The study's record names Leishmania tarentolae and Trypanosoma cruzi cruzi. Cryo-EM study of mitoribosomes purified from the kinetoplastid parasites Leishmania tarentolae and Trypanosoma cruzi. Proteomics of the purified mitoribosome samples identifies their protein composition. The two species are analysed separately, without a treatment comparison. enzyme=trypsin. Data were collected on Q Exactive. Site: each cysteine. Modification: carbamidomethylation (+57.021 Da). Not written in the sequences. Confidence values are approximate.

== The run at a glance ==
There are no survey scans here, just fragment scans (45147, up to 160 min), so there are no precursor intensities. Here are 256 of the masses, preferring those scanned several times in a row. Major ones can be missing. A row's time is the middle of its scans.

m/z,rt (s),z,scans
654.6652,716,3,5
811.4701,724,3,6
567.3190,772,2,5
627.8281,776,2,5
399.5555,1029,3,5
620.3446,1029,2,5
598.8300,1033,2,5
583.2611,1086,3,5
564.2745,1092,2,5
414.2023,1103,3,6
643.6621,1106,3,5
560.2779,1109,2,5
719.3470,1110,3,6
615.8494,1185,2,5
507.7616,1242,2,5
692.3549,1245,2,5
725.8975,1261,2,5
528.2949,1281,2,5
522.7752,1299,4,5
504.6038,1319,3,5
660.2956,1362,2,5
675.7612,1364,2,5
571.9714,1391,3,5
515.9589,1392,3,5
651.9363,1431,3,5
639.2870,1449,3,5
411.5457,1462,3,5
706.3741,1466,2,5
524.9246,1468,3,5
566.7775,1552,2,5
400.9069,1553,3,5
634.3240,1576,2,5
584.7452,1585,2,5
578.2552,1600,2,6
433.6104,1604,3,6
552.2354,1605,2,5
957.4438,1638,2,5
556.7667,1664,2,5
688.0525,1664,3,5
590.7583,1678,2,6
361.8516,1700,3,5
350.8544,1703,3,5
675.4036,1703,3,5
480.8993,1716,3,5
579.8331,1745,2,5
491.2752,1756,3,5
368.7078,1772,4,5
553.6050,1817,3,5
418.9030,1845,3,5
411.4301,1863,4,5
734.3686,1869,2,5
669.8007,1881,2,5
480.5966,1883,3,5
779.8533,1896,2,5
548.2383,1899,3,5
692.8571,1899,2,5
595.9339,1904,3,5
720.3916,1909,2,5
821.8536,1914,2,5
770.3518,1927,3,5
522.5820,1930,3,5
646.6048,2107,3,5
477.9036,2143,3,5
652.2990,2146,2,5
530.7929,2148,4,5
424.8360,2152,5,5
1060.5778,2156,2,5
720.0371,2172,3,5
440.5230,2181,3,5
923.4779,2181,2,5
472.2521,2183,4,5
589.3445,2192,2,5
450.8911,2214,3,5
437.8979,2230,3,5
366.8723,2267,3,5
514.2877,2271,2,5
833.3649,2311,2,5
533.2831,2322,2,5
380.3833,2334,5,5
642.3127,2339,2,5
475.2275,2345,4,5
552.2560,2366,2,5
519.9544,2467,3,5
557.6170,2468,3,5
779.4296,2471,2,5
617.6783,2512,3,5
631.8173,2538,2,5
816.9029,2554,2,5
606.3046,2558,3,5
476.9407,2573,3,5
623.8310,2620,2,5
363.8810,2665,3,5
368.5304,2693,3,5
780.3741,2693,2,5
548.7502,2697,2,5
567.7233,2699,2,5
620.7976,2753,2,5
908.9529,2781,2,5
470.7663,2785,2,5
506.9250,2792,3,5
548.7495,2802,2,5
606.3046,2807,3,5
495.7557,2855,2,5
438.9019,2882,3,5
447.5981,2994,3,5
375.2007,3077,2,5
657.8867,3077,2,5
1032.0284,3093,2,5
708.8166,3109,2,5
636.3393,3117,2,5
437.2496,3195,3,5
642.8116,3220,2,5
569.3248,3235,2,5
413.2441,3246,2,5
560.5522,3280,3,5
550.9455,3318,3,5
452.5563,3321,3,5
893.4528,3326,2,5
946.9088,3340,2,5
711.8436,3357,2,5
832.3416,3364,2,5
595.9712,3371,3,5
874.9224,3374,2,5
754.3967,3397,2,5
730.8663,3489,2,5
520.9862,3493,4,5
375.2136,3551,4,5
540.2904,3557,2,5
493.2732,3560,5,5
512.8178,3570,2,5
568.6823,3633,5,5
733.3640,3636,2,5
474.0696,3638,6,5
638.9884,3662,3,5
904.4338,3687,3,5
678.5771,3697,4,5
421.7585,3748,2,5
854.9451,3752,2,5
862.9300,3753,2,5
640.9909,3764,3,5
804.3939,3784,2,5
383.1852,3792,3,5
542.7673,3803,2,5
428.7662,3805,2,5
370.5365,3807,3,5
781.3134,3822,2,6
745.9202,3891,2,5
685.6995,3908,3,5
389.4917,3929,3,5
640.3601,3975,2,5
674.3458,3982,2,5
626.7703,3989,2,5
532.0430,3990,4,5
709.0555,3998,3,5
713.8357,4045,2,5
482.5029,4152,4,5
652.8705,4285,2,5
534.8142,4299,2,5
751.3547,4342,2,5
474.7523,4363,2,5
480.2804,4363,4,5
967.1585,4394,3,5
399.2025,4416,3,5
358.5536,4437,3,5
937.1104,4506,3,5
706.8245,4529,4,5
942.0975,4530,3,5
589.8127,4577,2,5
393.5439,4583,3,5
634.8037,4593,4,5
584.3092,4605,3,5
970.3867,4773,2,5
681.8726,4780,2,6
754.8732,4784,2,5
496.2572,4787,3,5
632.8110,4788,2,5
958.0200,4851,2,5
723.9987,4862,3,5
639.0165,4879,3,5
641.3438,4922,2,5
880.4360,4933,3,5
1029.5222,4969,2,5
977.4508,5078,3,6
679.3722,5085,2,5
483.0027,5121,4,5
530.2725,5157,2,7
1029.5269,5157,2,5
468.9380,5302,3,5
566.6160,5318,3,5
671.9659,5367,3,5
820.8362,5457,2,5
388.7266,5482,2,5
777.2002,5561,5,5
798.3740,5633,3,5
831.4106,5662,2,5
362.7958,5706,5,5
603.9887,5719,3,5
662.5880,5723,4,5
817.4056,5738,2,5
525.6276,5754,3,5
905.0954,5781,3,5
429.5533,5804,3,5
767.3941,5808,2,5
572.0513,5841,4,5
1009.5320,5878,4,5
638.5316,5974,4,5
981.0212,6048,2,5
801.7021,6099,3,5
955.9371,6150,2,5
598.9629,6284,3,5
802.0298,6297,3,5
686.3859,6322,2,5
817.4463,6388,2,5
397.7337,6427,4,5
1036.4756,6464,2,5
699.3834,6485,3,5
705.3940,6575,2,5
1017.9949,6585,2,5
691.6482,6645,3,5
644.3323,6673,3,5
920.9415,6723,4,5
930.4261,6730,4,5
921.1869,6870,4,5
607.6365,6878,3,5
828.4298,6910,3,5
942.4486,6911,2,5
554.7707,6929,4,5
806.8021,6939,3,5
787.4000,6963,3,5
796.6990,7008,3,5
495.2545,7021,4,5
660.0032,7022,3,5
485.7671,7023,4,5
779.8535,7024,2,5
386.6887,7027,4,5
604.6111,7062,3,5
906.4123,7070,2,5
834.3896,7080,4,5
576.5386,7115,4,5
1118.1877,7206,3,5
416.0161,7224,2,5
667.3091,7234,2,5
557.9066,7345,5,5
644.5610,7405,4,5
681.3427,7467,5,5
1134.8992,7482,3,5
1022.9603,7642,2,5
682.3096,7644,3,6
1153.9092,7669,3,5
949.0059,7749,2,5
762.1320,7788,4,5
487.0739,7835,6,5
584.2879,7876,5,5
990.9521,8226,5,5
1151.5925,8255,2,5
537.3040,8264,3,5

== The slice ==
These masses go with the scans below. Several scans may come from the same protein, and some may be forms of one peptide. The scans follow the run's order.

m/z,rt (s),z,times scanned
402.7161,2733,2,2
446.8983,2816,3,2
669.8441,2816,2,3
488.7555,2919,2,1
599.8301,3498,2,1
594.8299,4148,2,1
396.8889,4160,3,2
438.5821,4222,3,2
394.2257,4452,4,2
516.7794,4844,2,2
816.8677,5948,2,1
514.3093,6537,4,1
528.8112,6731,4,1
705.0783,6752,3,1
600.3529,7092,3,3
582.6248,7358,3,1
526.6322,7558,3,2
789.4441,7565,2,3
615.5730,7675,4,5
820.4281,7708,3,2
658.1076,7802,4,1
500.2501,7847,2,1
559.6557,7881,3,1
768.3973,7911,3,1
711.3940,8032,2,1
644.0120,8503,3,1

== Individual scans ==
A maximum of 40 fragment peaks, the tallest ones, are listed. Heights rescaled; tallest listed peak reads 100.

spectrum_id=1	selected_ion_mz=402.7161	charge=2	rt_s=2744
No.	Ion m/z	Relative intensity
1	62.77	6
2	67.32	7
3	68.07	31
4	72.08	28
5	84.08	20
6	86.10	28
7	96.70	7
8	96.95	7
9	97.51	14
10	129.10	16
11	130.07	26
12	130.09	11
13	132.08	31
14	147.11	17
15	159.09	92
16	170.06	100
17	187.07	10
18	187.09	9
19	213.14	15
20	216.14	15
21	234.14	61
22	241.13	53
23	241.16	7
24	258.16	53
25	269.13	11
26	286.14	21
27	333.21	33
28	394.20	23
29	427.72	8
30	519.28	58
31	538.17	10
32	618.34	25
Peak identities: y1 +K = 147.11 | y2 +S = 234.14 | y3 +V = 333.21 | y5 +GE = 519.28 | y6 +V = 618.34 | y1-H2O = 129.10 | y1-NH3 = 130.09 | y2-H2O = 216.14 | a2 = 258.16 | precursor-NH3(2+) = 394.20 | int GE = 187.07 | int VGE = 286.14 | immonium V = 72.08 | immonium K-NH3 = 84.08 | immonium W = 159.09
Shortlist:
1) WVGEVSK [95%]
Protein: Uncharacterized protein (C3747_28g9, A0A2V2X531, Trypanosoma cruzi)

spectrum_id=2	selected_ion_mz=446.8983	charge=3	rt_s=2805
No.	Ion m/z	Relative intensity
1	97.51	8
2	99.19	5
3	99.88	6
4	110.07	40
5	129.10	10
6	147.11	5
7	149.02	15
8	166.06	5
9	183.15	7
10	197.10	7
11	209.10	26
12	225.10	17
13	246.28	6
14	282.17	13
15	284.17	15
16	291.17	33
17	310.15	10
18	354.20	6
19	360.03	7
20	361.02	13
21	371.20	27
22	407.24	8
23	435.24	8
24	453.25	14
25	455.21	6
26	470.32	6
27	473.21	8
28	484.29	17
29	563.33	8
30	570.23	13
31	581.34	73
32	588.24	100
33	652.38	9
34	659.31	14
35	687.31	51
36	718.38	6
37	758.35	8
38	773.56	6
Peak identities: y1 +K = 147.11 | y2 +H = 284.17 | y3 +S = 371.20 | y4 +L = 484.29 | y5 +P = 581.34 | y5(2+) = 291.17 | y6 +A = 652.38 | b2 +HA = 209.10 | b3 +T = 310.15 | b4 +Y = 473.21 | b5 +D = 588.24 | b6 +V = 687.31 | b7 +A = 758.35 | y1-H2O = 129.10 | y5-H2O = 563.33 | y5-H2O(2+) = 282.17 | b4-H2O = 455.21 | b5-H2O = 570.23 | a6 = 659.31 | int SH-CO = 197.10 | int SH = 225.10 | int PLSH = 435.24 | immonium H = 110.07
Shortlist:
1) HATYDVAPLSHK [99%]
Protein: Uncharacterized protein (C3747_28g9, A0A2V2X531, Trypanosoma cruzi)

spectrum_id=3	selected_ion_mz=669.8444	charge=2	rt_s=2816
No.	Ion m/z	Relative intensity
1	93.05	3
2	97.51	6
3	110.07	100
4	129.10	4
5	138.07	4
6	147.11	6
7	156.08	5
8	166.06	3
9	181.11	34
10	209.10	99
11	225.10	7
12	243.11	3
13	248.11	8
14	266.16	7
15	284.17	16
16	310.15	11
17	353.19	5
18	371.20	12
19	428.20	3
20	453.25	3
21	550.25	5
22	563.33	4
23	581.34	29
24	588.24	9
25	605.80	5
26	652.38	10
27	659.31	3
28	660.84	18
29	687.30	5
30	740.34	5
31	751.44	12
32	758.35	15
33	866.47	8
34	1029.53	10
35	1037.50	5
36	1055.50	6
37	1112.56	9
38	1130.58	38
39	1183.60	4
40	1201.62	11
The same neutral mass as scan 2, at another charge and at about the same time. Shared peaks include that scan's b5, b6, b7, y1, y2, y3, y5 and y6.
Peak identities: y1 +K = 147.11 | y2 +H = 284.17 | y3 +S = 371.20 | y5 +PL = 581.34 | y6 +A = 652.38 | y7 +V = 751.44 | y8 +D = 866.47 | y9 +Y = 1029.53 | y10 +T = 1130.58 | y11 +A = 1201.62 | b2 +HA = 209.10 | b3 +T = 310.15 | b5 +YD = 588.24 | b6 +V = 687.30 | b7 +A = 758.35 | b8(2+) +P = 428.20 | b10 +LS = 1055.50 | y1-H2O = 129.10 | y2-H2O = 266.16 | y3-H2O = 353.19 | y5-H2O = 563.33 | y10-H2O = 1112.56 | y11-H2O = 1183.60 | b7-H2O = 740.34 | b10-H2O = 1037.50 | a2 = 181.11 | a6 = 659.31 | precursor-H2O(2+) = 660.84 | int SH = 225.10 | immonium H = 110.07
Shortlist:
1) HATYDVAPLSHK [99%]
Protein: Uncharacterized protein (C3747_28g9, A0A2V2X531, Trypanosoma cruzi)

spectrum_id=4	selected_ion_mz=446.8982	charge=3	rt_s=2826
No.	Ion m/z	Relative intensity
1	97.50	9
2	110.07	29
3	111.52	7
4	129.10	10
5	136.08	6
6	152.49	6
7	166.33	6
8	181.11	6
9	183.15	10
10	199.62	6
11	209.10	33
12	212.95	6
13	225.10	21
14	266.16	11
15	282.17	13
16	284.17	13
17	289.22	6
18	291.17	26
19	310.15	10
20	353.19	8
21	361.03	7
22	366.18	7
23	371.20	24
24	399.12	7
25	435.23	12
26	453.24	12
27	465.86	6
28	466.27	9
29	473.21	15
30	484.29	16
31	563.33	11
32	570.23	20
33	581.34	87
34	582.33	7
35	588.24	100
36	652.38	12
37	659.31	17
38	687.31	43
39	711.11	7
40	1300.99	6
The same precursor as scan 2 and at about the same time. Recurring here: scan 2's b5, b6, y2, y3, y4, y5, y5(2+) and y6.
Peak identities: y2 +HK = 284.17 | y3 +S = 371.20 | y4 +L = 484.29 | y5 +P = 581.34 | y5(2+) = 291.17 | y6 +A = 652.38 | b2 +HA = 209.10 | b3 +T = 310.15 | b4 +Y = 473.21 | b5 +D = 588.24 | b6 +V = 687.31 | y1-H2O = 129.10 | y2-H2O = 266.16 | y3-H2O = 353.19 | y4-H2O = 466.27 | y5-H2O = 563.33 | y5-H2O(2+) = 282.17 | b5-H2O = 570.23 | a2 = 181.11 | a6 = 659.31 | int SH = 225.10 | int PLSH = 435.23 | immonium H = 110.07 | immonium Y = 136.08
Shortlist:
1) HATYDVAPLSHK [99%]
Protein: Uncharacterized protein (C3747_28g9, A0A2V2X531, Trypanosoma cruzi)

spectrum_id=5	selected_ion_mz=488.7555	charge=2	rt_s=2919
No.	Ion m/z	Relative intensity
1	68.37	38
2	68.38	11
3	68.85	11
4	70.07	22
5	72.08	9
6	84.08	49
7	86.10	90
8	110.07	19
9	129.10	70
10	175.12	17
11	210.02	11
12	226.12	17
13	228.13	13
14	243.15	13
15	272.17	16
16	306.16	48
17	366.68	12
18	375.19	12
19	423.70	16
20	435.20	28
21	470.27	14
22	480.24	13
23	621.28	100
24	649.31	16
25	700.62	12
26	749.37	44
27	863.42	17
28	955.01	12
Peak identities: y1 +R = 175.12 | y2 +M = 306.16 | y3 +E = 435.20 | y4 +W = 621.28 | y5 +K = 749.37 | y5(2+) = 375.19 | y6 +N = 863.42 | b2 +LN = 228.13 | y5-NH3(2+) = 366.68 | y6-NH3(2+) = 423.70 | precursor-NH3(2+) = 480.24 | int NK = 243.15 | immonium K-NH3 = 84.08 | immonium L/I = 86.10
Shortlist:
1) LNKWEMR [99%]
Protein: Uncharacterized protein (C3747_28g9, A0A2V2X531, Trypanosoma cruzi)

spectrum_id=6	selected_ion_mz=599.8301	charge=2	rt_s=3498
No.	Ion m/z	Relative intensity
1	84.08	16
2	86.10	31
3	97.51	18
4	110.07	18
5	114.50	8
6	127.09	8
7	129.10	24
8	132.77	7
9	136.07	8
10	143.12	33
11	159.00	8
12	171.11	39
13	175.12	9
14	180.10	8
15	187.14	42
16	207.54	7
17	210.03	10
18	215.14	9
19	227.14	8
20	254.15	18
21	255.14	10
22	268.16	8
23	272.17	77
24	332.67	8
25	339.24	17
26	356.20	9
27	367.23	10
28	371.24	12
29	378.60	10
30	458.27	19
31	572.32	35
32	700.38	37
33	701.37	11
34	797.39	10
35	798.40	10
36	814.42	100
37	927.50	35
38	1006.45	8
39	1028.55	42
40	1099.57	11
Peak identities: y1 +R = 175.12 | y2 +P = 272.17 | y3 +V = 371.24 | y4 +S = 458.27 | y5 +N = 572.32 | y6 +Q = 700.38 | y7 +N = 814.42 | y9 +TL = 1028.55 | y10 +A = 1099.57 | b2 +VA = 171.11 | b9 = 927.50 | y2-NH3 = 255.14 | y7-NH3 = 797.39 | b3-H2O = 254.15 | b4-H2O = 367.23 | a2 = 143.12 | int TL-CO = 187.14 | int TL = 215.14 | int LNQ = 356.20 | immonium L/I = 86.10 | y7-NH3 13C = 798.40
Shortlist:
1) VATLNQNSVPR [75%]

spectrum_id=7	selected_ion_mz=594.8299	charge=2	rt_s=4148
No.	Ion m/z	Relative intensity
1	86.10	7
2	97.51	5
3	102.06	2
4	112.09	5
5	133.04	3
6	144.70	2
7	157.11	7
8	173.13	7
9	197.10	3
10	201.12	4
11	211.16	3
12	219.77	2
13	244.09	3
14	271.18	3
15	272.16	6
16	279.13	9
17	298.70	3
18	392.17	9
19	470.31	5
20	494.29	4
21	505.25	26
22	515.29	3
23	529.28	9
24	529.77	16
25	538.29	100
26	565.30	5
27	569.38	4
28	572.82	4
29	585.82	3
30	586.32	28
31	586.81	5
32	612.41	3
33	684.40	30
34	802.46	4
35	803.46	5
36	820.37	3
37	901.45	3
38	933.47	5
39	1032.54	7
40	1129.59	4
Peak identities: y4 = 505.25 | y8 = 933.47 | y9 +V = 1032.54 | b4 = 470.31 | b5 +V = 569.38 | b6 +D = 684.40 | b8 +CG = 901.45 | b9(2+) +R = 529.28 | y2-NH3 = 271.18 | precursor-H2O(2+) = 585.82 | precursor-NH3(2+) = 586.32 | immonium L/I = 86.10 | immonium R-NH3 = 112.09 | immonium C(cam) = 133.04
Shortlist:
1) RVTIVDCGRL [99%]
Protein: Peptidyl-prolyl cis-trans isomerase (ECC02_006353, A0A7J6Y1K2, Trypanosoma cruzi)

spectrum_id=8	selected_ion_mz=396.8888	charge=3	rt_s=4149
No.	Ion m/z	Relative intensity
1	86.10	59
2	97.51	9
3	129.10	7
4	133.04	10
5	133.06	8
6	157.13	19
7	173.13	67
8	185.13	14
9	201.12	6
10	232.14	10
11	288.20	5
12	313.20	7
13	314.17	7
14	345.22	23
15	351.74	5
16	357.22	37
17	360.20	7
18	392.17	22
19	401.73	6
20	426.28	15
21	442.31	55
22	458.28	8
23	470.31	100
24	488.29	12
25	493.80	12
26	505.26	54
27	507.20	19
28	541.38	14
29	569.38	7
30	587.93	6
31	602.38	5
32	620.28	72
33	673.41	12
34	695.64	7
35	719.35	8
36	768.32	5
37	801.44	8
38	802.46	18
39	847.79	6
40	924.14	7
The same neutral mass as scan 7, at another charge and at about the same time. Shared peaks include scan 7's b4, b5 and y4.
Peak identities: y2 +RL = 288.20 | y3 +G = 345.22 | y4 +C = 505.26 | y5 +D = 620.28 | y6 +V = 719.35 | b3 +RVT = 357.22 | b4 +I = 470.31 | b5 +V = 569.38 | a4 = 442.31 | a5 = 541.38 | int VT-CO = 173.13 | int VT = 201.12 | immonium L/I = 86.10 | immonium C(cam) = 133.04
Shortlist:
1) RVTIVDCGRL [99%]
Protein: Peptidyl-prolyl cis-trans isomerase (ECC02_006353, A0A7J6Y1K2, Trypanosoma cruzi)

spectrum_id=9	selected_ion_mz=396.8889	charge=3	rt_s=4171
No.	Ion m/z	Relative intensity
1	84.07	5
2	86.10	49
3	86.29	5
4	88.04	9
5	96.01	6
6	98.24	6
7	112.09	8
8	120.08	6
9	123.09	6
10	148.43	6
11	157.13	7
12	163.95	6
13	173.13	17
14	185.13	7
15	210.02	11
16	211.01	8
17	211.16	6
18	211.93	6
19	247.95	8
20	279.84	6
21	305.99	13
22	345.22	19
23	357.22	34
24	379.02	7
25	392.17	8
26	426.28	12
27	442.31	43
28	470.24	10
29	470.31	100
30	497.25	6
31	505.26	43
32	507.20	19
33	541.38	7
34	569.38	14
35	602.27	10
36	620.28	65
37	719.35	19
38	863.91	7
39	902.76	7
Same precursor as scan 8 and at about the same time. Recurring here: that scan's b3, b4, b5, y3, y4, y5 and y6.
Peak identities: y3 +GRL = 345.22 | y4 +C = 505.26 | y5 +D = 620.28 | y6 +V = 719.35 | b3 +RVT = 357.22 | b4 +I = 470.31 | b5 +V = 569.38 | y5-H2O = 602.27 | b2-NH3(2+) = 120.08 | a4 = 442.31 | a5 = 541.38 | immonium L/I = 86.10 | immonium D = 88.04 | immonium R-NH3 = 112.09
Shortlist:
1) RVTIVDCGRL [99%]
Protein: Peptidyl-prolyl cis-trans isomerase (ECC02_006353, A0A7J6Y1K2, Trypanosoma cruzi)

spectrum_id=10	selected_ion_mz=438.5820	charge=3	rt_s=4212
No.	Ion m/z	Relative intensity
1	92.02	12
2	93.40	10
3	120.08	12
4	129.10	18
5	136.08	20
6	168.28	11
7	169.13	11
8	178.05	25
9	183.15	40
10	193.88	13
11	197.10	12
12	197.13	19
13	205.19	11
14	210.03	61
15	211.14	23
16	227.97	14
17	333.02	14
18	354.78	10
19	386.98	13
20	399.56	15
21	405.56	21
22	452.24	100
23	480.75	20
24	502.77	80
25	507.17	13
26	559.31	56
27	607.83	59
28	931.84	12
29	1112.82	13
Peak identities: y8(2+) = 452.24 | y9(2+) +T = 502.77 | y10(2+) +L = 559.31 | y11(2+) +P = 607.83 | y11(3+) = 405.56 | b2 +VP = 197.13 | a2 = 169.13 | int PL-CO = 183.15 | int PL = 211.14 | immonium F = 120.08
Shortlist:
1) VPLTPSGFPSRR [90%]
Protein: Peptidyl-prolyl cis-trans isomerase (ECC02_006353, A0A7J6Y1K2, Trypanosoma cruzi)

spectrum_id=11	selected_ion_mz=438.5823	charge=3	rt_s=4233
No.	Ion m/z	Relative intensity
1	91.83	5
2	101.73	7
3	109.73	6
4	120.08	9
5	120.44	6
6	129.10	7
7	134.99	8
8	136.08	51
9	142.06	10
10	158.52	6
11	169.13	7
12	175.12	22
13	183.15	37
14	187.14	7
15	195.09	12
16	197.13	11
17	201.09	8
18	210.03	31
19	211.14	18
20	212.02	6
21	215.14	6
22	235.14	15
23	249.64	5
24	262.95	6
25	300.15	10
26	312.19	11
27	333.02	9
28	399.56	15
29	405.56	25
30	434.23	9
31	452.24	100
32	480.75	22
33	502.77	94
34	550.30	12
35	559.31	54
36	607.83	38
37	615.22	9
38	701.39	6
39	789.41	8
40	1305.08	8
The same precursor as scan 10 and at about the same time. Shared peaks include scan 10's b2, y8(2+), y9(2+), y10(2+), y11(2+) and y11(3+).
Peak identities: y1 +R = 175.12 | y8(2+) = 452.24 | y9(2+) +T = 502.77 | y10(2+) +L = 559.31 | y11(2+) +P = 607.83 | y11(3+) = 405.56 | b2 +VP = 197.13 | y4-NH3(2+) = 249.64 | y7-NH3 = 789.41 | y10-H2O(2+) = 550.30 | a2 = 169.13 | int PL-CO = 183.15 | int LT-CO = 187.14 | int PL = 211.14 | int LT = 215.14 | int PLT = 312.19 | immonium F = 120.08
Shortlist:
1) VPLTPSGFPSRR [90%]
Protein: Peptidyl-prolyl cis-trans isomerase (ECC02_006353, A0A7J6Y1K2, Trypanosoma cruzi)

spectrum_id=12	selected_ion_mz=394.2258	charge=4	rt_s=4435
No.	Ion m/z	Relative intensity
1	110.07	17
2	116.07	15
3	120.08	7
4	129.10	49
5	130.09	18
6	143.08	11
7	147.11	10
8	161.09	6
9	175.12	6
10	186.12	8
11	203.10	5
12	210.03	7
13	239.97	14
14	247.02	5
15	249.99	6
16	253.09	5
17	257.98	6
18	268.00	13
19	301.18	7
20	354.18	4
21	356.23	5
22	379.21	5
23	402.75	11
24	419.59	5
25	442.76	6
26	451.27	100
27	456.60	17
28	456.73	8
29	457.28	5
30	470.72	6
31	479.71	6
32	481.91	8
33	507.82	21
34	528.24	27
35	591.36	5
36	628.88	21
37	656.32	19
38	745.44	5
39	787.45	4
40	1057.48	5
Peak identities: y1 +R = 175.12 | y3 +FG = 379.21 | y5 +LV = 591.36 | y7(2+) +GR = 402.75 | y8(2+) +P = 451.27 | y8(3+) = 301.18 | y9(2+) +I = 507.82 | y12(2+) +GGK = 628.88 | y12(3+) = 419.59 | y8-NH3(2+) = 442.76 | b7-NH3 = 656.32 | a2 = 161.09 | precursor(2+) = 787.45 | int GK = 186.12 | int GGKI = 356.23 | immonium F = 120.08
Shortlist:
1) STEGGKIPGRLVFGR [99%]
Protein: Uncharacterized protein (C3747_28g9, A0A2V2X531, Trypanosoma cruzi)

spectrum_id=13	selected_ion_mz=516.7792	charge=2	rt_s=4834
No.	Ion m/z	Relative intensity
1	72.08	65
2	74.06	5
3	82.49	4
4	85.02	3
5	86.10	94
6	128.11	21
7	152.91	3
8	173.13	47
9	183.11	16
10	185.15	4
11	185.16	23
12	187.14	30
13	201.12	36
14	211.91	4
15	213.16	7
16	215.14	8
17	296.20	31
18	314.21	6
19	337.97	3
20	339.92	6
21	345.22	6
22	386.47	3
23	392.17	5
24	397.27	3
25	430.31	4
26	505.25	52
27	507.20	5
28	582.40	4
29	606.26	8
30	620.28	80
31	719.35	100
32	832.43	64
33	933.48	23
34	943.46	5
Against scan 8, this peptide measures about 156.10 Da lighter. Recurring here: that scan's y3, y4, y5 and y6. Shifted by that mass: scan 8's b3 to 201.12 (b2 here), b4 to 314.21 (b3 here).
Peak identities: y3 +GRL = 345.22 | y4 +C = 505.25 | y5 +D = 620.28 | y6 +V = 719.35 | y7 +I = 832.43 | y8 +T = 933.48 | b2 +VT = 201.12 | b3 +I = 314.21 | b2-H2O = 183.11 | b3-H2O = 296.20 | a2 = 173.13 | int IV-CO = 185.16 | int TI-CO = 187.14 | int IV = 213.16 | int TI = 215.14 | immonium V = 72.08 | immonium T = 74.06 | immonium L/I = 86.10
Shortlist:
1) VTIVDCGRL [99%]
Protein: Peptidyl-prolyl cis-trans isomerase (ECC02_006353, A0A7J6Y1K2, Trypanosoma cruzi)

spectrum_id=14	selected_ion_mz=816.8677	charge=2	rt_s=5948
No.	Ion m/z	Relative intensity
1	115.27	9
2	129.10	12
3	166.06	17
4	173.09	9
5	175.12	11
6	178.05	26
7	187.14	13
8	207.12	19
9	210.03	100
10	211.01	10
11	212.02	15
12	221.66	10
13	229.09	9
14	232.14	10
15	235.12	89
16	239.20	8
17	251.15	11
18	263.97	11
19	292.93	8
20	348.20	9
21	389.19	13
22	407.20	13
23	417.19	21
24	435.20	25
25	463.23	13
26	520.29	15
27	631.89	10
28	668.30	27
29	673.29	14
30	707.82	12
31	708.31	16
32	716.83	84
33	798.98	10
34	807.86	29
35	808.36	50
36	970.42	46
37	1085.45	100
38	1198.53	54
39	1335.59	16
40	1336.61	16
Peak identities: y1 +R = 175.12 | y2 +G = 232.14 | y8 = 970.42 | y9 +N[Deamidated] = 1085.45 | y10 +L = 1198.53 | y11 +H = 1335.59 | y11(2+) = 668.30 | y12(2+) +P = 716.83 | b4 = 435.20 | y12-H2O(2+) = 707.82 | y12-NH3(2+) = 708.31 | b4-H2O = 417.19 | a2 = 173.09 | a4 = 407.20 | precursor-H2O(2+) = 807.86 | precursor-NH3(2+) = 808.36 | int PH-CO = 207.12 | int PH = 235.12 | int HL = 251.15 | int PHL = 348.20 | int PHLN[Deamidated] = 463.23
Shortlist:
1) EAPHLN[Deamidated]GTCICFGR [99%]
Protein: Peptidyl-prolyl cis-trans isomerase (ECC02_006353, A0A7J6Y1K2, Trypanosoma cruzi)

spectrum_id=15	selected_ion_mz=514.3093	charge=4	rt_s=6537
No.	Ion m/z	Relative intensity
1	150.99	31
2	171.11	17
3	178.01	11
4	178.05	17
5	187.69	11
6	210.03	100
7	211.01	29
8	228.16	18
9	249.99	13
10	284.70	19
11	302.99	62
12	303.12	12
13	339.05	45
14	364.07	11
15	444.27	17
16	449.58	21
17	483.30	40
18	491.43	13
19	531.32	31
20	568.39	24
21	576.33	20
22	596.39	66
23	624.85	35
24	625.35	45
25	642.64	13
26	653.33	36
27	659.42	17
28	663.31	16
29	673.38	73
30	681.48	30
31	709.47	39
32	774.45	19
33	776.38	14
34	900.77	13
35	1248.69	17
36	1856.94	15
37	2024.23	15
Peak identities: y5 = 531.32 | y6 +K = 659.42 | y7 +D = 774.45 | y8(2+) +L = 444.27 | y10(2+) +TY = 576.33 | y11 +P = 1248.69 | y11(2+) = 624.85 | y12(2+) +P = 673.38 | b4 = 483.30 | b5 +L = 596.39 | b6 +L = 709.47 | a5 = 568.39 | a6 = 681.48 | y11(2+) 13C = 625.35
Shortlist:
1) VRNLLLPPTYLDKGSIVR [99%]
Protein: a variant or close relative of Uncharacterized protein (C3747_28g9, A0A2V2X531, Trypanosoma cruzi)

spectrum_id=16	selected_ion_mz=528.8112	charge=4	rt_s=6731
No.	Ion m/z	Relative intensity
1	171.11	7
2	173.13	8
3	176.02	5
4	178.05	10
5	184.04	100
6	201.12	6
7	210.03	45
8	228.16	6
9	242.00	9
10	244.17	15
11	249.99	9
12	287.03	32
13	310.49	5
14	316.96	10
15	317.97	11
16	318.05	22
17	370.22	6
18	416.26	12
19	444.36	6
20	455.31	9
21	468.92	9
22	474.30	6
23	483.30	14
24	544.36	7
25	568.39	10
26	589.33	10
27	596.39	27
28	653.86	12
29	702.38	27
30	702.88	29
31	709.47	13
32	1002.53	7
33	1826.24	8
Peak identities: y4 = 474.30 | y5 +D = 589.33 | y11(2+) = 653.86 | y12(2+) +P = 702.38 | b3 +VRN = 370.22 | b4 +L = 483.30 | b5 +L = 596.39 | b6 +L = 709.47 | a4 = 455.31 | a5 = 568.39 | y12(2+) 13C = 702.88
Shortlist:
1) VRNLLLPPTYLDKDSIVR [90%]
Protein: Uncharacterized protein (C3747_28g9, A0A2V2X531, Trypanosoma cruzi)

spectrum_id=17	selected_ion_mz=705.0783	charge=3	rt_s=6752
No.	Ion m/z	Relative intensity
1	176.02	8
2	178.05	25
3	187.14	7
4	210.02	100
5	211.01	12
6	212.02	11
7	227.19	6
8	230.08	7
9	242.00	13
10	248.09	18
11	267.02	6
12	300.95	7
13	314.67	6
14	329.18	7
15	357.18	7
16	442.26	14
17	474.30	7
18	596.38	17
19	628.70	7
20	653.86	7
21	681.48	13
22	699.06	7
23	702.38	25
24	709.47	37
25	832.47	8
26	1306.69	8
Peak identities: y4 = 474.30 | y11 = 1306.69 | y11(2+) = 653.86 | y12(2+) +P = 702.38 | b5 = 596.38 | b6 +L = 709.47 | a6 = 681.48 | precursor-NH3(3+) = 699.06
Shortlist:
1) VRNLLLPPTYLDKDSIVR via the M+1 peak [90%]
Protein: Uncharacterized protein (C3747_28g9, A0A2V2X531, Trypanosoma cruzi)

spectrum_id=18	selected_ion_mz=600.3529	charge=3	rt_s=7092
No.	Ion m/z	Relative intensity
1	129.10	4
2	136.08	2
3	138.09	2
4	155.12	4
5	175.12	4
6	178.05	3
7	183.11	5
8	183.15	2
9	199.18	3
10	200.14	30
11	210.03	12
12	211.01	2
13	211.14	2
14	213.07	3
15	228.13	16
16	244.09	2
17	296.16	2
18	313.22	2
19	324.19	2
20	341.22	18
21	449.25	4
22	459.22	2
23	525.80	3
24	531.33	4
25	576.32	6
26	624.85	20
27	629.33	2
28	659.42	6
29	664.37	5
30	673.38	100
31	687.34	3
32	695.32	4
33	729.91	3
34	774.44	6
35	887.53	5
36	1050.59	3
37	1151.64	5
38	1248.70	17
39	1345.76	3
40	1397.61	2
Against scan 15, this peptide measures about 255.17 Da lighter. Recurring here: that scan's y5, y6, y7, y10(2+), y11, y11(2+) and y12(2+). Shifted by that mass: scan 15's b4 to 228.13 (b2 here), b5 to 341.22 (b3 here).
Peak identities: y1 +R = 175.12 | y5 = 531.33 | y6 +K = 659.42 | y7 +D = 774.44 | y8 +L = 887.53 | y9 +Y = 1050.59 | y9(2+) = 525.80 | y10 +T = 1151.64 | y10(2+) = 576.32 | y11 +P = 1248.70 | y11(2+) = 624.85 | y12 +P = 1345.76 | y12(2+) = 673.38 | y13(2+) +L = 729.91 | b2 +NL = 228.13 | b3 +L = 341.22 | y12-H2O(2+) = 664.37 | b3-NH3 = 324.19 | a2 = 200.14 | a3 = 313.22 | int LP-CO = 183.15 | int LP = 211.14 | int PPT = 296.16 | int PPTY = 459.22 | int PPTYLD = 687.34 | immonium Y = 136.08
Shortlist:
1) NLLLPPTYLDKGSIVR [99%]
Protein: a variant or close relative of Uncharacterized protein (C3747_28g9, A0A2V2X531, Trypanosoma cruzi)

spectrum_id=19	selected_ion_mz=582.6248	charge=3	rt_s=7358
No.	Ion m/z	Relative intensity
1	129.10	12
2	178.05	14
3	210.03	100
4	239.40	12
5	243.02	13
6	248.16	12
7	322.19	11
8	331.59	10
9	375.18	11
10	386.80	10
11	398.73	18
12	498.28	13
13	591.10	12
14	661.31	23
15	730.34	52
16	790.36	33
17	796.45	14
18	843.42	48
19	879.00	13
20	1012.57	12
Peak identities: y5 = 661.31 | y6 +E = 790.36 | b6 = 730.34 | b7 +L = 843.42
Shortlist:
1) TRDELDLLEEVEER [90%]
Protein: Uncharacterized protein (C3747_28g9, A0A2V2X531, Trypanosoma cruzi)

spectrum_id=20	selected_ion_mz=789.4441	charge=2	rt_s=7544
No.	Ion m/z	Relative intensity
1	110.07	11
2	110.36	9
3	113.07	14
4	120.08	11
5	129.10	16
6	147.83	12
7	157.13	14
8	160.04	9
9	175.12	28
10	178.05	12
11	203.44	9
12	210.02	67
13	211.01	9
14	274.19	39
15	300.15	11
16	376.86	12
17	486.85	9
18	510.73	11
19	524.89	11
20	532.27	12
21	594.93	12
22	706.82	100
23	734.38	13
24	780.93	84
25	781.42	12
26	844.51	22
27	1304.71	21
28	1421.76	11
Peak identities: y1 +R = 175.12 | y2 +V = 274.19 | y6 = 734.38 | y13 = 1421.76 | b8 = 844.51 | b12 = 1304.71 | precursor-NH3(2+) = 780.93 | immonium F = 120.08
Shortlist:
1) RASFVLGIPFSEVR [90%]
Protein: Uncharacterized protein (C3747_28g9, A0A2V2X531, Trypanosoma cruzi)

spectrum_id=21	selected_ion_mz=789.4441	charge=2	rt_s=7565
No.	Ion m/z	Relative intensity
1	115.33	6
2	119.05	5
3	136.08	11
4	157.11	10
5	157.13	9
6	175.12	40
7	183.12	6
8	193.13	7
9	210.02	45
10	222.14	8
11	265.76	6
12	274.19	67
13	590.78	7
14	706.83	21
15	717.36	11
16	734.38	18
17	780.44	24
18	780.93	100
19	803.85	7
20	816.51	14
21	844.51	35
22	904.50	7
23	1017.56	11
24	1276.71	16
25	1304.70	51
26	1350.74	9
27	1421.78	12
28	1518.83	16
The same precursor as scan 20 and at about the same time. Recurring here: that scan's b8, b12, y1, y2, y6 and y13.
Peak identities: y1 +R = 175.12 | y2 +V = 274.19 | y6 = 734.38 | y8 +GI = 904.50 | y9 +L = 1017.56 | y12 +SFV = 1350.74 | y13 +A = 1421.78 | b8 = 844.51 | b12 = 1304.70 | y1-H2O = 157.11 | y6-NH3 = 717.36 | a8 = 816.51 | a12 = 1276.71 | precursor-H2O(2+) = 780.44 | precursor-NH3(2+) = 780.93
Shortlist:
1) RASFVLGIPFSEVR [99%]
Protein: Uncharacterized protein (C3747_28g9, A0A2V2X531, Trypanosoma cruzi)

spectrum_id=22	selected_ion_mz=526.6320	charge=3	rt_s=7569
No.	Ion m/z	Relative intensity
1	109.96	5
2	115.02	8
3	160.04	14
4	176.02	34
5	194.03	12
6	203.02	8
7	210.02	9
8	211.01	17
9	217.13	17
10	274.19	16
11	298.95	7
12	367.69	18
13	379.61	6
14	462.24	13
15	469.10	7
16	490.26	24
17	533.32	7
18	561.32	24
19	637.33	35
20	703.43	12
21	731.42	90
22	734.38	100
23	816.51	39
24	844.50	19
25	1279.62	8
The same neutral mass as scan 20, in a different charge state and at about the same time. The peaks in common include scan 20's b8, y2 and y6.
Peak identities: y2 +VR = 274.19 | y4 +SE = 490.26 | y5 +F = 637.33 | y6 +P = 734.38 | y6(2+) = 367.69 | b4 = 462.24 | b5 +V = 561.32 | b7 +LG = 731.42 | b8 +I = 844.50 | a5 = 533.32 | a7 = 703.43 | a8 = 816.51
Shortlist:
1) RASFVLGIPFSEVR [99%]
Protein: Uncharacterized protein (C3747_28g9, A0A2V2X531, Trypanosoma cruzi)

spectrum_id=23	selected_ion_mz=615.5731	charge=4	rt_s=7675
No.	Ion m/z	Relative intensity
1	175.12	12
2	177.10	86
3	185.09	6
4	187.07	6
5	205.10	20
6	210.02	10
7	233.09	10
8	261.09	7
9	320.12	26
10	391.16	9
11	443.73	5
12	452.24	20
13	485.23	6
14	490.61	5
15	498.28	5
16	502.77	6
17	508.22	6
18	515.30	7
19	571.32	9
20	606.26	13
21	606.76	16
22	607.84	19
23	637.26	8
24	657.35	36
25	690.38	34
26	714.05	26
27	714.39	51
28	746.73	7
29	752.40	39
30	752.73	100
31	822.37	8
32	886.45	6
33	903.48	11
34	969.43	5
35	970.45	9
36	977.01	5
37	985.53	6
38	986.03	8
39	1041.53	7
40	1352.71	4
Compared with scan 11, this peptide measures about 1145.54 Da heavier. Shared peaks include scan 11's y1, y8(2+), y9(2+) and y11(2+).
Peak identities: y1 +R = 175.12 | y4 +PSR = 515.30 | y8 = 903.48 | y8(2+) = 452.24 | y9(2+) +T = 502.77 | y11(2+) +PL = 607.84 | y13(3+) +RV = 490.61 | y15(3+) +IE = 571.32 | y17(2+) +EE = 985.53 | y17(3+) = 657.35 | y18(3+) +V = 690.38 | y19(3+) +A = 714.05 | y20(3+) +D = 752.40 | b2 +GF = 205.10 | b3 +D = 320.12 | b4 +A = 391.16 | y4-NH3 = 498.28 | y8-NH3 = 886.45 | y8-NH3(2+) = 443.73 | y17-NH3(2+) = 977.01 | a2 = 177.10 | int PS = 185.09 | int DA = 187.07 | y19(3+) 13C = 714.39 | y20(3+) 13C = 752.73
Shortlist:
1) GFDAVEEIERVPLTPSGFPSRR [99%]
Protein: Peptidyl-prolyl cis-trans isomerase (ECC02_006353, A0A7J6Y1K2, Trypanosoma cruzi)

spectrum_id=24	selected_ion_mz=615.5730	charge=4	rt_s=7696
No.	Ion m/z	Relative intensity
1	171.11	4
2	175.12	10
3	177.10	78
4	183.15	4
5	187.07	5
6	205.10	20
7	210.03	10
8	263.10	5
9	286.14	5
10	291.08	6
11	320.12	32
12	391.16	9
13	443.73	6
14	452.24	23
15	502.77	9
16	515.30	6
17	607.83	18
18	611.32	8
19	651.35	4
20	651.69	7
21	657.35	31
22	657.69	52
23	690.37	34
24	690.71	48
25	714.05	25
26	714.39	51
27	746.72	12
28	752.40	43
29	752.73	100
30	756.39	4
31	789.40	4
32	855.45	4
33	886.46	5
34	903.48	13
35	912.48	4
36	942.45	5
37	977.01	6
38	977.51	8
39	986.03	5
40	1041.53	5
Same precursor as scan 23 and at about the same time. Shared peaks include that scan's y8, y8(2+), y9(2+), y11(2+), y17(3+), y18(3+), y19(3+) and y20(3+).
Peak identities: y1 +R = 175.12 | y4 +PSR = 515.30 | y8 = 903.48 | y8(2+) = 452.24 | y9(2+) +T = 502.77 | y11(2+) +PL = 607.83 | y17(3+) = 657.35 | y18(3+) +V = 690.37 | y19(3+) +A = 714.05 | y20(3+) +D = 752.40 | b2 +GF = 205.10 | b3 +D = 320.12 | b4 +A = 391.16 | y7-NH3 = 789.40 | y8-NH3(2+) = 443.73 | y16-NH3(2+) = 912.48 | y17-NH3(2+) = 977.01 | a2 = 177.10 | int AV = 171.11 | int DA = 187.07 | int FD = 263.10 | int DAV = 286.14 | y17(3+) 13C = 657.69 | y18(3+) 13C = 690.71 | y19(3+) 13C = 714.39 | y20(3+) 13C = 752.73 | y17-NH3(2+) 13C = 977.51
Shortlist:
1) GFDAVEEIERVPLTPSGFPSRR [90%]
Protein: Peptidyl-prolyl cis-trans isomerase (ECC02_006353, A0A7J6Y1K2, Trypanosoma cruzi)

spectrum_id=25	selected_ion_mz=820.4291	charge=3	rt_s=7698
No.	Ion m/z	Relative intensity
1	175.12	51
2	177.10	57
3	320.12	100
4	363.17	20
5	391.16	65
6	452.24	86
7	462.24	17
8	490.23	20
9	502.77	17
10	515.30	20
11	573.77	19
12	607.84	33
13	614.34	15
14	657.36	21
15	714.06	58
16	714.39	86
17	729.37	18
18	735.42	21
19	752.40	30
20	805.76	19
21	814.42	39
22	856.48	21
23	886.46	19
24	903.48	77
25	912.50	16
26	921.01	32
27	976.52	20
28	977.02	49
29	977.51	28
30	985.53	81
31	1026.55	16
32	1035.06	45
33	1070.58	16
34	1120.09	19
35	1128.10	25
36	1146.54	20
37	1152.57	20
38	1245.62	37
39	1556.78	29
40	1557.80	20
The same neutral mass as scan 23, at another charge and at about the same time. Shared peaks include that scan's y4, y8, y8(2+), y9(2+), y11(2+), y17(2+), y19(3+) and y20(3+).
Peak identities: y1 +R = 175.12 | y4 +PSR = 515.30 | y8 = 903.48 | y8(2+) = 452.24 | y9(2+) +T = 502.77 | y11(2+) +PL = 607.84 | y13(2+) +RV = 735.42 | y15(2+) +IE = 856.48 | y16(2+) +E = 921.01 | y17(2+) +E = 985.53 | y18(2+) +V = 1035.06 | y19(2+) +A = 1070.58 | y19(3+) = 714.06 | y20(2+) +D = 1128.10 | y20(3+) = 752.40 | b3 +GFD = 320.12 | b4 +A = 391.16 | b5 +V = 490.23 | b10 = 1146.54 | b10(2+) = 573.77 | b11 +V = 1245.62 | b14 +PLT = 1556.78 | y8-NH3 = 886.46 | y16-NH3(2+) = 912.50 | y17-H2O(2+) = 976.52 | y17-NH3(2+) = 977.02 | y18-NH3(2+) = 1026.55 | a2 = 177.10 | a4 = 363.17 | a5 = 462.24 | precursor-H2O(3+) = 814.42 | y19(3+) 13C = 714.39
Shortlist:
1) GFDAVEEIERVPLTPSGFPSRR [99%]
Protein: Peptidyl-prolyl cis-trans isomerase (ECC02_006353, A0A7J6Y1K2, Trypanosoma cruzi)

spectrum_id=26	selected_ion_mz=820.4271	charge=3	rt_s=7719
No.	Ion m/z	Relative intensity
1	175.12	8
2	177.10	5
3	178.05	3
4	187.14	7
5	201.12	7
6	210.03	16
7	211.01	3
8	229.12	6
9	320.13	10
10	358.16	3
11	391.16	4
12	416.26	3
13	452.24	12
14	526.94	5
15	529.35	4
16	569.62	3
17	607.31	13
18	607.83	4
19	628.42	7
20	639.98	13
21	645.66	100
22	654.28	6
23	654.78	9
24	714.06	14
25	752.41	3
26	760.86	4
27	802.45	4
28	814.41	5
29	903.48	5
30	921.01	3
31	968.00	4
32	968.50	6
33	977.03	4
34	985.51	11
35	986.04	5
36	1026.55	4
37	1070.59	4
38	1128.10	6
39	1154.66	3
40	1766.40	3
The same neutral mass as scan 24, in a different charge state and at about the same time. Shared peaks include that scan's b3, b4, y1, y8, y8(2+), y11(2+) and y19(3+).
Peak identities: y1 +R = 175.12 | y8 = 903.48 | y8(2+) = 452.24 | y11(2+) +PLT = 607.83 | y16(2+) = 921.01 | y17(2+) +E = 985.51 | y19(2+) +AV = 1070.59 | y19(3+) = 714.06 | y20(2+) +D = 1128.10 | b3 +GFD = 320.13 | b4 +A = 391.16 | y17-NH3(2+) = 977.03 | y18-NH3(2+) = 1026.55 | a2 = 177.10 | precursor-H2O(3+) = 814.41 | int VEE = 358.16
Shortlist:
1) GFDAVEEIERVPLTPSGFPSRR [90%]
Protein: Peptidyl-prolyl cis-trans isomerase (ECC02_006353, A0A7J6Y1K2, Trypanosoma cruzi)

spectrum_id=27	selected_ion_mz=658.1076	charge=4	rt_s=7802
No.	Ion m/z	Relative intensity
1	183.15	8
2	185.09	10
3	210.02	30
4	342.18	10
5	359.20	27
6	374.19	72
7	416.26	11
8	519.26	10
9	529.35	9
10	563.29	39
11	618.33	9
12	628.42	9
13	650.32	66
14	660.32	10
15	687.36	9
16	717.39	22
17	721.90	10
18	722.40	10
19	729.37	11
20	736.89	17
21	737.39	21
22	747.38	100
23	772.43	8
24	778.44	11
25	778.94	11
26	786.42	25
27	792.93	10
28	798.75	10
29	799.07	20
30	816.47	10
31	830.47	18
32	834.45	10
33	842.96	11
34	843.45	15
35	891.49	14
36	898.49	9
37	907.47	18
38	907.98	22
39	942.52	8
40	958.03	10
Peak identities: y3 +PSR = 359.20 | y5 +GF = 563.29 | y6 +S = 650.32 | y7 +P = 747.38 | y7(2+) = 374.19 | y13(2+) = 721.90 | y14(2+) +I = 778.44 | y15(2+) +E = 842.96 | y16(2+) +E = 907.47 | b7 = 717.39 | b8 +V = 816.47 | b13(2+) = 736.89 | b14(2+) +V = 786.42 | b16(2+) +PL = 891.49 | y3-NH3 = 342.18 | y7-H2O = 729.37 | int PS = 185.09 | y13(2+) 13C = 722.40 | b13(2+) 13C = 737.39 | y14(2+) 13C = 778.94 | y15(2+) 13C = 843.45 | y16(2+) 13C = 907.98
Shortlist:
1) VVKGFDAVEEIERVPLTPSGFPSR [99%]
Protein: Peptidyl-prolyl cis-trans isomerase (ECC02_006353, A0A7J6Y1K2, Trypanosoma cruzi)

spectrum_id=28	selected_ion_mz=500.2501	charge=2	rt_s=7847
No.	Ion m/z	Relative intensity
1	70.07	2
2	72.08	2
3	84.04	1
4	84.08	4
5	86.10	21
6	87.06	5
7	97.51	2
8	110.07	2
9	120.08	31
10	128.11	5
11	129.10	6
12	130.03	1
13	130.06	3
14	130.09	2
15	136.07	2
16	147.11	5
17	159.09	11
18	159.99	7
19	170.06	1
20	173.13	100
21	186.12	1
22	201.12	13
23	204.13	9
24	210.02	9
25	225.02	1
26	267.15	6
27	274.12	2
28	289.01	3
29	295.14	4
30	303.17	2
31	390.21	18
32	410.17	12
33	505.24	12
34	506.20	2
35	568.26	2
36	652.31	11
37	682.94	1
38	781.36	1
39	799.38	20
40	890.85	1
Peak identities: y1 +K = 147.11 | y2 +G = 204.13 | y3 +W = 390.21 | y4 +D = 505.24 | y5 +F = 652.31 | y6 +F = 799.38 | b2 +SI = 201.12 | y1-H2O = 129.10 | y1-NH3 = 130.09 | y2-H2O = 186.12 | a2 = 173.13 | int FF-CO = 267.15 | int FF = 295.14 | int FFD = 410.17 | int FDWG = 506.20 | immonium K-NH3 = 84.08 | immonium L/I = 86.10 | immonium F = 120.08 | immonium W = 159.09
Shortlist:
1) SIFFDWGK [99%]
Protein: Uncharacterized protein (C3747_28g9, A0A2V2X531, Trypanosoma cruzi)

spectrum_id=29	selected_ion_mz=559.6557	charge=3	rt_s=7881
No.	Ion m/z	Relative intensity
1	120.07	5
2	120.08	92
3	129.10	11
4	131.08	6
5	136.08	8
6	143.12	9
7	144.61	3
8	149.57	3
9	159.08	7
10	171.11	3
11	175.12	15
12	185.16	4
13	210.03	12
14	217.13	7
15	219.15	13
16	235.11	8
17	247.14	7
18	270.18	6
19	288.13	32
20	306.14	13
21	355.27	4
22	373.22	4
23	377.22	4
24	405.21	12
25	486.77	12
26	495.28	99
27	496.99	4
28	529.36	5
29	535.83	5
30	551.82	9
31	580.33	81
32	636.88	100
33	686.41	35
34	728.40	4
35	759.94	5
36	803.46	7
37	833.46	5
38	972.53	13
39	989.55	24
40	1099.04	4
Peak identities: y1 +R = 175.12 | y4 +VRV = 529.36 | y6(2+) +SE = 373.22 | y8 +PF = 989.55 | y8(2+) = 495.28 | y9(2+) +I = 551.82 | y10(2+) +G = 580.33 | y11(2+) +L = 636.88 | y12(2+) +V = 686.41 | y13(2+) +F = 759.94 | y14(2+) +S = 803.46 | b2 +AS = 159.08 | b3 +F = 306.14 | b4 +V = 405.21 | y6-NH3 = 728.40 | y8-NH3 = 972.53 | y8-NH3(2+) = 486.77 | b3-H2O = 288.13 | a2 = 131.08 | a4 = 377.22 | int LG-CO = 143.12 | int LG = 171.11 | int FV-CO = 219.15 | int SF = 235.11 | int FV = 247.14 | int VLG = 270.18 | immonium F = 120.08
Shortlist:
1) ASFVLGIPFSEVRVR [99%]
Protein: Uncharacterized protein (C3747_28g9, A0A2V2X531, Trypanosoma cruzi)

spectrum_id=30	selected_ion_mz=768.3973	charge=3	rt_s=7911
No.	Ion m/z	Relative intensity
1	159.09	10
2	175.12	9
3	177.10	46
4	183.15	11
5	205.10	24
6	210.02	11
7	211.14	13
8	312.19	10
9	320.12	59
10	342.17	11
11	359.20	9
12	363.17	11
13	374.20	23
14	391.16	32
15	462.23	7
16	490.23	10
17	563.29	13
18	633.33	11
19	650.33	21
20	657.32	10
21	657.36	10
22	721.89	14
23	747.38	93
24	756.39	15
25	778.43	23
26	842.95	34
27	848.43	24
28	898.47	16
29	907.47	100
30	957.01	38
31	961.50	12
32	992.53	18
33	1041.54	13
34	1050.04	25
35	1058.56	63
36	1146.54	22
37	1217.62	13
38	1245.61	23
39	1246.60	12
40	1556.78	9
Against scan 26, this peptide measures about 156.09 Da lighter. The peaks in common include scan 26's b3, b4 and y1. Shifted by that mass, divided by the ion's charge: scan 26's y8 to 747.38 (y7 here), y8(2+) to 374.20 (y7(2+) here), y16(2+) to 842.95 (y15(2+) here), y17(2+) to 907.47 (y16(2+) here), y19(2+) to 992.53 (y18(2+) here).
Peak identities: y1 +R = 175.12 | y3 +PS = 359.20 | y5 +GF = 563.29 | y6 +S = 650.33 | y7 +P = 747.38 | y7(2+) = 374.20 | y8 +T = 848.43 | y9 +L = 961.50 | y10 +P = 1058.56 | y13(2+) +ERV = 721.89 | y14(2+) +I = 778.43 | y15(2+) +E = 842.95 | y16(2+) +E = 907.47 | y17(2+) +V = 957.01 | y18(2+) +A = 992.53 | y19(2+) +D = 1050.04 | b2 +GF = 205.10 | b3 +D = 320.12 | b4 +A = 391.16 | b5 +V = 490.23 | b10 = 1146.54 | b11 +V = 1245.61 | b14 +PLT = 1556.78 | y3-NH3 = 342.17 | y10-NH3 = 1041.54 | y16-H2O(2+) = 898.47 | a2 = 177.10 | a4 = 363.17 | a5 = 462.23 | a11 = 1217.62 | int PL-CO = 183.15 | int PL = 211.14 | int PLT = 312.19
Shortlist:
1) GFDAVEEIERVPLTPSGFPSR [99%]
Protein: Peptidyl-prolyl cis-trans isomerase (ECC02_006353, A0A7J6Y1K2, Trypanosoma cruzi)

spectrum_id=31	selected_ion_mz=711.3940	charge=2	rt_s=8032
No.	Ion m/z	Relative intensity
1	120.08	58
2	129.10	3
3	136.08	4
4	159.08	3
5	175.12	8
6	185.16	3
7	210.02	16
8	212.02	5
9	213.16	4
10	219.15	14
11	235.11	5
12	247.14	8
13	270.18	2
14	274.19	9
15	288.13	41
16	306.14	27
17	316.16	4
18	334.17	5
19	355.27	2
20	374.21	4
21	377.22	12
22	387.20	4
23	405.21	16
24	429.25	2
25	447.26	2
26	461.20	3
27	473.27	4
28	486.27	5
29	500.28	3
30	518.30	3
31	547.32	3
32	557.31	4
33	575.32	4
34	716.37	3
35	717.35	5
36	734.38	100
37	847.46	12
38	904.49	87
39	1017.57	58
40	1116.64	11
Compared with scan 20, this peptide measures about 156.10 Da lighter. Recurring here: scan 20's y1, y2 and y6.
Peak identities: y1 +R = 175.12 | y2 +V = 274.19 | y6 = 734.38 | y7 +I = 847.46 | y8 +G = 904.49 | y9 +L = 1017.57 | y10 +V = 1116.64 | b2 +AS = 159.08 | b3 +F = 306.14 | b4 +V = 405.21 | b5 +L = 518.30 | b6 +G = 575.32 | y6-H2O = 716.37 | y6-NH3 = 717.35 | b3-H2O = 288.13 | b4-H2O = 387.20 | b5-H2O = 500.28 | b6-H2O = 557.31 | a4 = 377.22 | a6 = 547.32 | int VL-CO = 185.16 | int VL = 213.16 | int FV-CO = 219.15 | int SF = 235.11 | int FV = 247.14 | int VLG = 270.18 | int SFV-H2O = 316.16 | int SFV = 334.17 | int SFVL = 447.26 | int PFSE = 461.20 | immonium F = 120.08
Shortlist:
1) ASFVLGIPFSEVR [99%]
Protein: Uncharacterized protein (C3747_28g9, A0A2V2X531, Trypanosoma cruzi)

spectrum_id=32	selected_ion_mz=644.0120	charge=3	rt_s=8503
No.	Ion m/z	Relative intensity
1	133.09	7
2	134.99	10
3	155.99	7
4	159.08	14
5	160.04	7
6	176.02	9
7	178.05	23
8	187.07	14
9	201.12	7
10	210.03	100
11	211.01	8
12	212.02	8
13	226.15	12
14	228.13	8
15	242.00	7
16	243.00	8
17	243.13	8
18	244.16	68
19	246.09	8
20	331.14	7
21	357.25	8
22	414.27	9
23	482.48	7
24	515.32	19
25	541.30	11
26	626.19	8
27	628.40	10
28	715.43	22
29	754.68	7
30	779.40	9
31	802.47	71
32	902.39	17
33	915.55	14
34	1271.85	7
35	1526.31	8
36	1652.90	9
Peak identities: y2 +PK = 244.16 | y3 +L = 357.25 | y4 +G = 414.27 | y5 +T = 515.32 | y6 +I = 628.40 | y7 +S = 715.43 | y8 +S = 802.47 | y9 +I = 915.55 | b2 +DA = 187.07 | b8 = 902.39 | y2-H2O = 226.15 | a2 = 159.08 | int IS = 201.12 | int LN = 228.13 | int LE = 243.13 | int NM = 246.09
Shortlist:
1) DALNMDLELISSITGLPK [99%]
Protein: Uncharacterized protein (C3747_28g9, A0A2V2X531, Trypanosoma cruzi)

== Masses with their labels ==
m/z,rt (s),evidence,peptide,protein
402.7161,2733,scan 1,WVGEVSK,Uncharacterized protein (A0A2V2X531)
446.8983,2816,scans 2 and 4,HATYDVAPLSHK,Uncharacterized protein (A0A2V2X531)
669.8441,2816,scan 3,HATYDVAPLSHK,Uncharacterized protein (A0A2V2X531)
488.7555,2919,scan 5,LNKWEMR,Uncharacterized protein (A0A2V2X531)
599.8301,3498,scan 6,VATLNQNSVPR (uncertain),-
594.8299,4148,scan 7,RVTIVDCGRL,Peptidyl-prolyl cis-trans isomerase (A0A7J6Y1K2)
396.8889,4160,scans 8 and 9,RVTIVDCGRL,Peptidyl-prolyl cis-trans isomerase (A0A7J6Y1K2)
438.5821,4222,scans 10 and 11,VPLTPSGFPSRR,Peptidyl-prolyl cis-trans isomerase (A0A7J6Y1K2)
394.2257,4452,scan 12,STEGGKIPGRLVFGR,Uncharacterized protein (A0A2V2X531)
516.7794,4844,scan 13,VTIVDCGRL,Peptidyl-prolyl cis-trans isomerase (A0A7J6Y1K2)
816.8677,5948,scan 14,EAPHLN[Deamidated]GTCICFGR,Peptidyl-prolyl cis-trans isomerase (A0A7J6Y1K2)
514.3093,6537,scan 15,VRNLLLPPTYLDKGSIVR,a variant or close relative of Uncharacterized protein (A0A2V2X531)
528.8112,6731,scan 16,VRNLLLPPTYLDKDSIVR,Uncharacterized protein (A0A2V2X531)
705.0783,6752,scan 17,VRNLLLPPTYLDKDSIVR via the M+1 peak,Uncharacterized protein (A0A2V2X531)
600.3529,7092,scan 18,NLLLPPTYLDKGSIVR,a variant or close relative of Uncharacterized protein (A0A2V2X531)
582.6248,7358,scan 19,TRDELDLLEEVEER,Uncharacterized protein (A0A2V2X531)
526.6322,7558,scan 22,RASFVLGIPFSEVR,Uncharacterized protein (A0A2V2X531)
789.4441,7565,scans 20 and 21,RASFVLGIPFSEVR,Uncharacterized protein (A0A2V2X531)
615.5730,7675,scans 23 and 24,GFDAVEEIERVPLTPSGFPSRR,Peptidyl-prolyl cis-trans isomerase (A0A7J6Y1K2)
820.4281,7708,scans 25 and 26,GFDAVEEIERVPLTPSGFPSRR,Peptidyl-prolyl cis-trans isomerase (A0A7J6Y1K2)
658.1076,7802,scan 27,VVKGFDAVEEIERVPLTPSGFPSR,Peptidyl-prolyl cis-trans isomerase (A0A7J6Y1K2)
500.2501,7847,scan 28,SIFFDWGK,Uncharacterized protein (A0A2V2X531)
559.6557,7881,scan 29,ASFVLGIPFSEVRVR,Uncharacterized protein (A0A2V2X531)
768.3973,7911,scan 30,GFDAVEEIERVPLTPSGFPSR,Peptidyl-prolyl cis-trans isomerase (A0A7J6Y1K2)
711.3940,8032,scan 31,ASFVLGIPFSEVR,Uncharacterized protein (A0A2V2X531)
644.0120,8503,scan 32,DALNMDLELISSITGLPK,Uncharacterized protein (A0A2V2X531)

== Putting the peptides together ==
- Scans 1, 2, 3, 4, 5, 12, 15, 16, 17, 18, 19, 20, 21, 22, 28, 29, 31 and 32: 13 peptides of Uncharacterized protein (C3747_28g9, A0A2V2X531, Trypanosoma cruzi) or of its close relatives.
- Scans 7, 8, 9, 10, 11, 13, 14, 23, 24, 25, 26, 27 and 30: 7 peptides of Peptidyl-prolyl cis-trans isomerase (ECC02_006353, A0A7J6Y1K2, Trypanosoma cruzi). These scans cover residues 218-265 of its 265 residues.